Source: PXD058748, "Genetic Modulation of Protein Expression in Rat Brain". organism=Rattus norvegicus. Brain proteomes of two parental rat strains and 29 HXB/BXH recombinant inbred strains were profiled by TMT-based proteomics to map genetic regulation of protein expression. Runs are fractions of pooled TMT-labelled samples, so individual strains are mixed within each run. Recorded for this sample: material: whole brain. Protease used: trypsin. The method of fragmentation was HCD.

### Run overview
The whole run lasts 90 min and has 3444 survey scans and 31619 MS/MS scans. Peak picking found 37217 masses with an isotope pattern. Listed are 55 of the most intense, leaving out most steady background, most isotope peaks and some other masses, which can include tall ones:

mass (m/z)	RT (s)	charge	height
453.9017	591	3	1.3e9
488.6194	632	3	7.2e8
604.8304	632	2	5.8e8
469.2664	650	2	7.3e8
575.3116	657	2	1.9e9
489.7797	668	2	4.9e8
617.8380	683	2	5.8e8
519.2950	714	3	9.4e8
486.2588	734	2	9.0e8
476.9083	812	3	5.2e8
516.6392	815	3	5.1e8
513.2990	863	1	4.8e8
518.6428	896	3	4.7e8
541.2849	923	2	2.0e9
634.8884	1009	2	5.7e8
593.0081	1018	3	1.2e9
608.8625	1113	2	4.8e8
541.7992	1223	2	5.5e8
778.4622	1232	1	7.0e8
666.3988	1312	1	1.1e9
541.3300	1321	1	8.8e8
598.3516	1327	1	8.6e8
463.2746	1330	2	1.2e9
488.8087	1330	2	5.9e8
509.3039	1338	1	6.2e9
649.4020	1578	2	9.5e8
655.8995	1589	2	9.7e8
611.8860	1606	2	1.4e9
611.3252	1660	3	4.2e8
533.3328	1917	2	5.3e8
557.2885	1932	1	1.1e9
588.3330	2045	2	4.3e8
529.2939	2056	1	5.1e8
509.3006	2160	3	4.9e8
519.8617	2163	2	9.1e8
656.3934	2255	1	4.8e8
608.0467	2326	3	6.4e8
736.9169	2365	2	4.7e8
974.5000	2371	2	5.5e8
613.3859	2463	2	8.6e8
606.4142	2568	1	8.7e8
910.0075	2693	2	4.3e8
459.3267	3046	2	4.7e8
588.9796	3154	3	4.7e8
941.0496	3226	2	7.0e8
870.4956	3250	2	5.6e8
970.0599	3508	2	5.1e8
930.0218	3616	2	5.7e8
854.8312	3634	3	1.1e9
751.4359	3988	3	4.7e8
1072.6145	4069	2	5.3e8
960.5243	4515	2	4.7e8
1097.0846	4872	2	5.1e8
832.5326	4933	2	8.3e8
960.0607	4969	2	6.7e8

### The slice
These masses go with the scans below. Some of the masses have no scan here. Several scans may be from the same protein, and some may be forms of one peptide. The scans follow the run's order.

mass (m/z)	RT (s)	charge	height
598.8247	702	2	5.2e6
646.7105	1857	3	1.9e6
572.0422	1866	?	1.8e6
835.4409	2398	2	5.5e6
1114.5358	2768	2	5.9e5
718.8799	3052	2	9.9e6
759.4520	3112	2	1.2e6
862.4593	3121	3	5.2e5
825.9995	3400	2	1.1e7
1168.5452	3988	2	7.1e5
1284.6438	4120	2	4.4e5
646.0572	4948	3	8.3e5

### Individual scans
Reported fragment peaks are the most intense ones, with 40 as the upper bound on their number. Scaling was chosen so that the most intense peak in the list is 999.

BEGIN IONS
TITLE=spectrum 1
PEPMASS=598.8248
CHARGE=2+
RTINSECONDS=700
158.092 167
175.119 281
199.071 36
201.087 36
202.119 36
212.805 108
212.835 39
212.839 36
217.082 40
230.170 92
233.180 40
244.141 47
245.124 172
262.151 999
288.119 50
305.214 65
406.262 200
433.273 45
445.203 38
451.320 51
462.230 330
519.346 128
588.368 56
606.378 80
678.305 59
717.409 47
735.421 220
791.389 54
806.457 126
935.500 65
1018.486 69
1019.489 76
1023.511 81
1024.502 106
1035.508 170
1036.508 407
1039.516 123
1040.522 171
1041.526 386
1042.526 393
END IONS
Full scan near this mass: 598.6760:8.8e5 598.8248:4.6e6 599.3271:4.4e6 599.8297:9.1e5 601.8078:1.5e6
Fragment annotation:
  175.119 y1 +R
  262.151 y2 +S
  462.230 y4 +AE
  678.305 y6 +SE
  791.389 y7 +I
  406.262 b1 +(tmtpro)-T
  519.346 b2 +I
  606.378 b3 +S
  735.421 b4 +E
  806.457 b5 +A
  935.500 b6 +E
  158.092 y1-NH3
  244.141 y2-H2O
  245.124 y2-NH3
  445.203 y4-NH3
  588.368 b3-H2O
  717.409 b4-H2O
  199.071 internal SE-H2O
  201.087 internal EA
  217.082 internal SE
  288.119 internal SEA
  305.214 cleaved tag
Sequences that fit:
1. (tmtpro)-TISEAESR: near certain, 99%
Protein: Golgi apparatus membrane protein TVP23 homolog (Tvp23b, A6HFC9)

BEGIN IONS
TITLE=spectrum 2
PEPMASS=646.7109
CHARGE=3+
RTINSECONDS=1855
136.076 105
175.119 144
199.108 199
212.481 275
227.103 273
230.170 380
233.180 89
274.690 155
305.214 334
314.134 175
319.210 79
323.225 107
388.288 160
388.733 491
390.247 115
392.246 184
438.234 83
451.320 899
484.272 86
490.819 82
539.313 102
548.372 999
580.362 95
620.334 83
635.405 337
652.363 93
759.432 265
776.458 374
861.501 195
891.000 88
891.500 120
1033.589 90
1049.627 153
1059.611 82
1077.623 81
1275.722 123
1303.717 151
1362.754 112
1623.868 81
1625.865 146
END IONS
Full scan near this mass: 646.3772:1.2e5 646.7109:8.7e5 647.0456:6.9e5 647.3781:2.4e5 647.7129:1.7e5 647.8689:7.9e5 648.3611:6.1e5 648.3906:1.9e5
Fragment annotation:
  451.320 y1 +K(tmtpro)
  548.372 y2 +P
  274.690 y2 2+
  635.405 y3 +S
  861.501 y5 +PE
  392.246 b1 +(tmtpro)-S
  776.458 b4 +RLD
  388.733 b4 2+
  1077.623 b7 +VTT
  539.313 b7 2+
  1303.717 b9 +PE
  652.363 b9 2+
  759.432 b4-NH3
  1059.611 b7-H2O
  1049.627 a7
  1275.722 a9
  199.108 internal TP
  227.103 internal PE
  314.134 internal PES
  305.214 cleaved tag
Sequences that fit:
1. (tmtpro)-SRLDVTTPESPK(tmtpro): near certain, 99%
Protein: Spire homolog 1 (Drosophila) (Predicted), isoform CRA_b (Spire1, A6IXV4)

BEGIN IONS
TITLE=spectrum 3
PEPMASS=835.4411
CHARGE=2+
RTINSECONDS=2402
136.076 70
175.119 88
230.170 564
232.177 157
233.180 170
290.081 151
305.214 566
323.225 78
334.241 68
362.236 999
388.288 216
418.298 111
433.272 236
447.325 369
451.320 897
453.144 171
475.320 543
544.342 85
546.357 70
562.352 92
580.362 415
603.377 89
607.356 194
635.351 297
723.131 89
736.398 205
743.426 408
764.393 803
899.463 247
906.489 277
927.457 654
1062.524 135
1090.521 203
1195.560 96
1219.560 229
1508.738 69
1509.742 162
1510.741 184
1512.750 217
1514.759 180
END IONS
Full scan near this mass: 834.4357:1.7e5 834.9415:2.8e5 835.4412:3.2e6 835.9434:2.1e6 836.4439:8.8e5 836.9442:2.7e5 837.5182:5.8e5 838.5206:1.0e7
Fragment annotation:
  451.320 y1 +K(tmtpro)
  580.362 y2 +E
  743.426 y3 +Y
  906.489 y4 +Y
  1195.560 y6 +C(cam)E
  362.236 b1 +(tmtpro)-G
  475.320 b2 +I
  635.351 b3 +C(cam)
  764.393 b4 +E
  927.457 b5 +Y
  1090.521 b6 +Y
  1219.560 b7 +E
  562.352 y2-H2O
  334.241 a1
  447.325 a2
  607.356 a3
  736.398 a4
  899.463 a5
  1062.524 a6
  290.081 internal C(cam)E
  453.144 internal C(cam)EY
  136.076 immonium Y
  305.214 cleaved tag
Sequences that fit:
1. (tmtpro)-GIC(cam)EYYEK(tmtpro): near certain, 99%
Protein: Protein SGT1 homolog (Sugt1, B0BN85)

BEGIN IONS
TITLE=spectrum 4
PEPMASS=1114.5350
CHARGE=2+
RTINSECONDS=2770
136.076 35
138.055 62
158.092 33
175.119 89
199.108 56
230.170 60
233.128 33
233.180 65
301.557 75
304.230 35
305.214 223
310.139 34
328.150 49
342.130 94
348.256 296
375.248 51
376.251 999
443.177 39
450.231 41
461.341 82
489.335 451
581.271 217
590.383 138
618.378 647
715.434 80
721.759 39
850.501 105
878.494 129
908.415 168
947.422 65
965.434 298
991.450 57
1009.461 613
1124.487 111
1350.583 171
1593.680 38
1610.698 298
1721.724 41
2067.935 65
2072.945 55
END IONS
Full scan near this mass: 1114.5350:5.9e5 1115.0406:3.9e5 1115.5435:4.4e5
Fragment annotation:
  175.119 y1 +R
  450.231 y4 +TSS
  581.271 y5 +M
  908.415 y8 +PTE
  1009.461 y9 +T
  1124.487 y10 +D
  1350.583 y12 +PE
  1610.698 y14 +PY
  376.251 b1 +(tmtpro)-A
  489.335 b2 +L
  618.378 b3 +E
  715.434 b4 +P
  878.494 b5 +Y
  158.092 y1-NH3
  991.450 y9-H2O
  1593.680 y14-NH3
  1721.724 y15-H2O
  348.256 a1
  461.341 a2
  590.383 a3
  850.501 a5
  199.108 internal TP
  310.139 internal PTE-H2O
  328.150 internal PTE
  342.130 internal PED
  443.177 internal PEDT
  136.076 immonium Y
  305.214 cleaved tag
Sequences that fit:
1. (tmtpro)-ALEPYPEDTPTEMTSSR: near certain, 99%
Protein: Oligodendrocyte-myelin glycoprotein (Omg, F7EYB9)

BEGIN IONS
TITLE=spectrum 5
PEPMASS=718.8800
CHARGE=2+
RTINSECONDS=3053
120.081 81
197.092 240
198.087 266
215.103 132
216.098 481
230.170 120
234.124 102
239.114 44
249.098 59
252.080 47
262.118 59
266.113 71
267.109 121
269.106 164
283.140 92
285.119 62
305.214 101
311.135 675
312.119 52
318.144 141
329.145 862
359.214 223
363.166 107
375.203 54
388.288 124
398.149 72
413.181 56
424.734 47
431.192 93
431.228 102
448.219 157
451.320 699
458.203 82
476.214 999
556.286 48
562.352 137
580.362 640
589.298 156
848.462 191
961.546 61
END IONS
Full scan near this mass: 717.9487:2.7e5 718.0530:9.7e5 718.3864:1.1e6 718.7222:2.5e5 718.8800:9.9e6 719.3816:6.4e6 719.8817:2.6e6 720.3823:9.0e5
Fragment annotation:
  451.320 y1 +K(tmtpro)
  580.362 y2 +E
  848.462 y4 +MH
  424.734 y4 2+
  961.546 y5 +L
  215.103 b2 +(ac)-AT
  329.145 b3 +N
  476.214 b4 +F
  589.298 b5 +L
  562.352 y2-H2O
  197.092 b2-H2O
  311.135 b3-H2O
  312.119 b3-NH3
  458.203 b4-H2O
  448.219 a4
  198.087 internal TN-H2O
  216.098 internal TN
  234.124 internal NF-CO
  239.114 internal HE-CO
  249.098 internal HE-H2O
  262.118 internal NF
  267.109 internal HE
  269.106 internal MH
  363.166 internal TNF
  375.203 internal NFL
  398.149 internal MHE
  120.081 immonium F
  305.214 cleaved tag
Sequences that fit:
1. (ac)-ATNFLMHEK(tmtpro): near certain, 99%
Protein: Pyrroline-5-carboxylate reductase 3 (Pycr3, A0A8I5Y6S6)

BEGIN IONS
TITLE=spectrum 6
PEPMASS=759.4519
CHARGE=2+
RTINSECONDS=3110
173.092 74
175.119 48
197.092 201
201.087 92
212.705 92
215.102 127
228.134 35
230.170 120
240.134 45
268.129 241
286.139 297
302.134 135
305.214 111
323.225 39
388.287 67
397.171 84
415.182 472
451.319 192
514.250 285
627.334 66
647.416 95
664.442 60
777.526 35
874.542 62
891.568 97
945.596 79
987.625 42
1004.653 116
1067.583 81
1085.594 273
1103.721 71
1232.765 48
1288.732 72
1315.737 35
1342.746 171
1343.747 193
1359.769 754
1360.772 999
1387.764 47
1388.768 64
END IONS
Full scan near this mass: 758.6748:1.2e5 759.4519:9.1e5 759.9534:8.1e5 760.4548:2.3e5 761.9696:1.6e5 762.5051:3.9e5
Fragment annotation:
  451.319 y1 +K(tmtpro)
  664.442 y3 +GR
  777.526 y4 +I
  891.568 y5 +N
  1004.653 y6 +L
  1103.721 y7 +V
  1232.765 y8 +E
  215.102 b2 +(ac)-AT
  286.139 b3 +A
  415.182 b4 +E
  514.250 b5 +V
  627.334 b6 +L
  1067.583 b10
  647.416 y3-NH3
  874.542 y5-NH3
  987.625 y6-NH3
  197.092 b2-H2O
  268.129 b3-H2O
  397.171 b4-H2O
  173.092 internal TA
  201.087 internal AE
  228.134 internal LN
  302.134 internal TAE
  305.214 cleaved tag
Sequences that fit:
1. (ac)-ATAEVLNIGRK(tmtpro): near certain, 99%
Protein: Bifunctional phosphoribosylaminoimidazole carboxylase/phosphoribosylaminoimidazole succinocarboxamide synthetase (Paics, P51583)

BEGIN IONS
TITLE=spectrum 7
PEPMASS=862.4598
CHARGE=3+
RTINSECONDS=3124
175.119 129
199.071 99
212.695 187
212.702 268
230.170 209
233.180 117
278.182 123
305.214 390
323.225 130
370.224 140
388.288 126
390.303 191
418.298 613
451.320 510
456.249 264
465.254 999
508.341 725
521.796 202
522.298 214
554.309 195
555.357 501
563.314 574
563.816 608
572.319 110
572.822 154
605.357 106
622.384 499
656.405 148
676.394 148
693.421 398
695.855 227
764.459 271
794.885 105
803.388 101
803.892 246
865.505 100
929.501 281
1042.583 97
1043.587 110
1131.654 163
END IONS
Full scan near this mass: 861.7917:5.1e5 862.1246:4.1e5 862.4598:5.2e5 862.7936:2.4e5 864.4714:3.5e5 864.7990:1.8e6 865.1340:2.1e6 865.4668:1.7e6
Fragment annotation:
  451.320 y1 +K(tmtpro)
  508.341 y2 +G
  418.298 b1 +(tmtpro)-I
  555.357 b2 +H
  278.182 b2 2+
  656.405 b3 +T
  390.303 a1
  305.214 cleaved tag
Sequences that fit:
1. (tmtpro)-IHTGEK(tmtpro)SNGC(cam)PQC(cam)GK(tmtpro): toss-up, 40%
Protein: Zinc finger protein 382 (Znf382, A0JPL0), if the peptide is right

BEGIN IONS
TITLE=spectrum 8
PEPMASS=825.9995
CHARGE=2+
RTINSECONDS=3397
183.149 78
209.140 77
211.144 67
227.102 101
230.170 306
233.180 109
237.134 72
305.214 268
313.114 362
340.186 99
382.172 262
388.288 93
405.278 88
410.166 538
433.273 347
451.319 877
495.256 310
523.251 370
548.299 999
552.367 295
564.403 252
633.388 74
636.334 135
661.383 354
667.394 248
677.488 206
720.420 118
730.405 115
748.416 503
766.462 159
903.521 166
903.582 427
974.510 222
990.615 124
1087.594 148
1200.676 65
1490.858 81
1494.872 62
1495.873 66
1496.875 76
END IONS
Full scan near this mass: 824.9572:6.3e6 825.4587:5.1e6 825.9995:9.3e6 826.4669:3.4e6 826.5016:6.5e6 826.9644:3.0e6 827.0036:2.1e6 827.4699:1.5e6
Fragment annotation:
  451.319 y1 +K(tmtpro)
  564.403 y2 +L
  677.488 y3 +L
  903.582 y5 +PE
  990.615 y6 +S
  433.273 b1 +(tmtpro)-Q
  548.299 b2 +D
  661.383 b3 +L
  748.416 b4 +S
  974.510 b6 +PE
  1087.594 b7 +L
  1200.676 b8 +L
  730.405 b4-H2O
  405.278 a1
  633.388 a3
  720.420 a4
  227.102 internal PE
  340.186 internal PEL
  305.214 cleaved tag
Sequences that fit:
1. (tmtpro)-QDLSPELLK(tmtpro): near certain, 99%
Protein: Rab3 GTPase-activating protein non-catalytic subunit (Rab3gap2, Q5U1Z0)

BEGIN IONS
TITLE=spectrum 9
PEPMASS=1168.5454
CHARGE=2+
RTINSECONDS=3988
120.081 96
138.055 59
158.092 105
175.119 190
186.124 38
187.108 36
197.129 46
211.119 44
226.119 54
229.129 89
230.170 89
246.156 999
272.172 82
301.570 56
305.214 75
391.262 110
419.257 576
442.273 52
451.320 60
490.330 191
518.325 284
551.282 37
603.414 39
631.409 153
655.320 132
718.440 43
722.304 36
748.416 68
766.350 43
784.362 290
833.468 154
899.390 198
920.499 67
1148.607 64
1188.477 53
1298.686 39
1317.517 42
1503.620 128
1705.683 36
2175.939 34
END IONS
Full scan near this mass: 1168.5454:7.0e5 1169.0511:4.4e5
Fragment annotation:
  175.119 y1 +R
  246.156 y2 +A
  655.320 y5 +FFD
  784.362 y6 +E
  899.390 y7 +D
  1188.477 y10 +SSD
  1317.517 y11 +E
  1503.620 y13 +SV
  1705.683 y15 +SD
  419.257 b1 +(tmtpro)-N
  518.325 b2 +V
  631.409 b3 +L
  718.440 b4 +S
  833.468 b5 +D
  920.499 b6 +S
  1148.607 b8 +VE
  158.092 y1-NH3
  229.129 y2-NH3
  766.350 y6-H2O
  391.262 a1
  490.330 a2
  603.414 a3
  187.108 internal SV
  120.081 immonium F
  305.214 cleaved tag
Sequences that fit:
1. (tmtpro)-NVLSDSVESSDDEFFDAR: near certain, 99%
Protein: Membrane-associated phosphatidylinositol transfer protein 3 (Pitpnm3, M0RDK4)

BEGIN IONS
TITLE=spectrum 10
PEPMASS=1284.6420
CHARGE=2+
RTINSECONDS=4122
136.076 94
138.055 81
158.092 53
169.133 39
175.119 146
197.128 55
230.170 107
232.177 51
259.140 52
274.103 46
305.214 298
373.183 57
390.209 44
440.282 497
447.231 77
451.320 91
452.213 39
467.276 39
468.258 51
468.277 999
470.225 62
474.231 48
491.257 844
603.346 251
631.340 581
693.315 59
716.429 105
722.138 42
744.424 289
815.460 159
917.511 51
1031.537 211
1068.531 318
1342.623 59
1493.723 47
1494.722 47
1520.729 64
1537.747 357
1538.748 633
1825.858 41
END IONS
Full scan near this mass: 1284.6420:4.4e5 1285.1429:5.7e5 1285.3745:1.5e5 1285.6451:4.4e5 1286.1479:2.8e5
Fragment annotation:
  175.119 y1 +R
  390.209 y3 +NT
  491.257 y4 +T
  693.315 y6 +SD
  1068.531 y9 +LYV
  1537.747 y14
  468.277 b1 +(tmtpro)-Y
  631.340 b2 +Y
  744.424 b3 +L
  815.460 b4 +A
  1031.537 b6 +TD
  158.092 y1-NH3
  259.140 y2-NH3
  373.183 y3-NH3
  474.231 y4-NH3
  1520.729 y14-NH3
  440.282 a1
  603.346 a2
  716.429 a3
  169.133 internal PV-CO
  197.128 internal PV
  274.103 internal TGD
  470.225 internal PVTGD
  136.076 immonium Y
  305.214 cleaved tag
  1538.748 y14 iso1
Sequences that fit:
1. (tmtpro)-YYLATDPVTGDLYVSDTNTR: near certain, 99%
Protein: Teneurin transmembrane protein 3 (Tenm3, A0ABK0M886)

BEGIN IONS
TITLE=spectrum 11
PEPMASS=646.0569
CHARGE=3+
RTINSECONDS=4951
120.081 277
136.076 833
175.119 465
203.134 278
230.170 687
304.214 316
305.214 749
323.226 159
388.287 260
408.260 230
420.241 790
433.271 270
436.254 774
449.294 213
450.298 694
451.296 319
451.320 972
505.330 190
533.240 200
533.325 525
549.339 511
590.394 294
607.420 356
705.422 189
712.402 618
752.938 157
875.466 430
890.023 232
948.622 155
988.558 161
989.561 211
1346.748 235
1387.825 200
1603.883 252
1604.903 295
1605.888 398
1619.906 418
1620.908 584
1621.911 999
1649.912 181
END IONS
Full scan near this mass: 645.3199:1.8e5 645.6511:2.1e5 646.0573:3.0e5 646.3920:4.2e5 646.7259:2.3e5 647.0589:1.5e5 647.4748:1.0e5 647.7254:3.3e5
Fragment annotation:
  451.320 y1 +K(tmtpro)
  607.420 y2 +R
  304.214 y2 2+
  948.622 y5 +LLD
  1387.825 y8 +YYL
  436.254 b1 +(tmtpro)-M
  549.339 b2 +I
  712.402 b3 +Y
  875.466 b4 +Y
  988.558 b5 +L
  590.394 y2-NH3
  705.422 y3-NH3
  408.260 a1
  136.076 immonium Y
  305.214 cleaved tag
Sequences that fit:
1. (tmtpro)-MIYYLLLDRK(tmtpro): near certain, 99%
Protein: Serine/threonine-protein kinase BRSK1 (Brsk1, B2DD29)

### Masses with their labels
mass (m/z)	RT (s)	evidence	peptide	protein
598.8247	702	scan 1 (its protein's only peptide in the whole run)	(tmtpro)-TISEAESR	Tvp23b (rests on one peptide)
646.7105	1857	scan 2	(tmtpro)-SRLDVTTPESPK(tmtpro)	Spire1
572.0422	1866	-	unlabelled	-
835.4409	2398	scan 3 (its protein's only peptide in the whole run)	(tmtpro)-GIC(cam)EYYEK(tmtpro)	Sugt1 (rests on one peptide)
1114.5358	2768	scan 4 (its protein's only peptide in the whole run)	(tmtpro)-ALEPYPEDTPTEMTSSR	Omg (rests on one peptide)
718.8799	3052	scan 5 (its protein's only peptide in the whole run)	(ac)-ATNFLMHEK(tmtpro)	Pycr3 (rests on one peptide)
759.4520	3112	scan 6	(ac)-ATAEVLNIGRK(tmtpro)	Paics
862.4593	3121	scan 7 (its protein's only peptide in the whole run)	(tmtpro)-IHTGEK(tmtpro)SNGC(cam)PQC(cam)GK(tmtpro) (only a guess)	Znf382, if the peptide is right (rests on one peptide)
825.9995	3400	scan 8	(tmtpro)-QDLSPELLK(tmtpro)	Rab3gap2
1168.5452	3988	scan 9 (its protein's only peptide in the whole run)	(tmtpro)-NVLSDSVESSDDEFFDAR	Pitpnm3 (rests on one peptide)
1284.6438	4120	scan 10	(tmtpro)-YYLATDPVTGDLYVSDTNTR	Tenm3
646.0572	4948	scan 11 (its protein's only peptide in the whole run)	(tmtpro)-MIYYLLLDRK(tmtpro)	Brsk1 (rests on one peptide)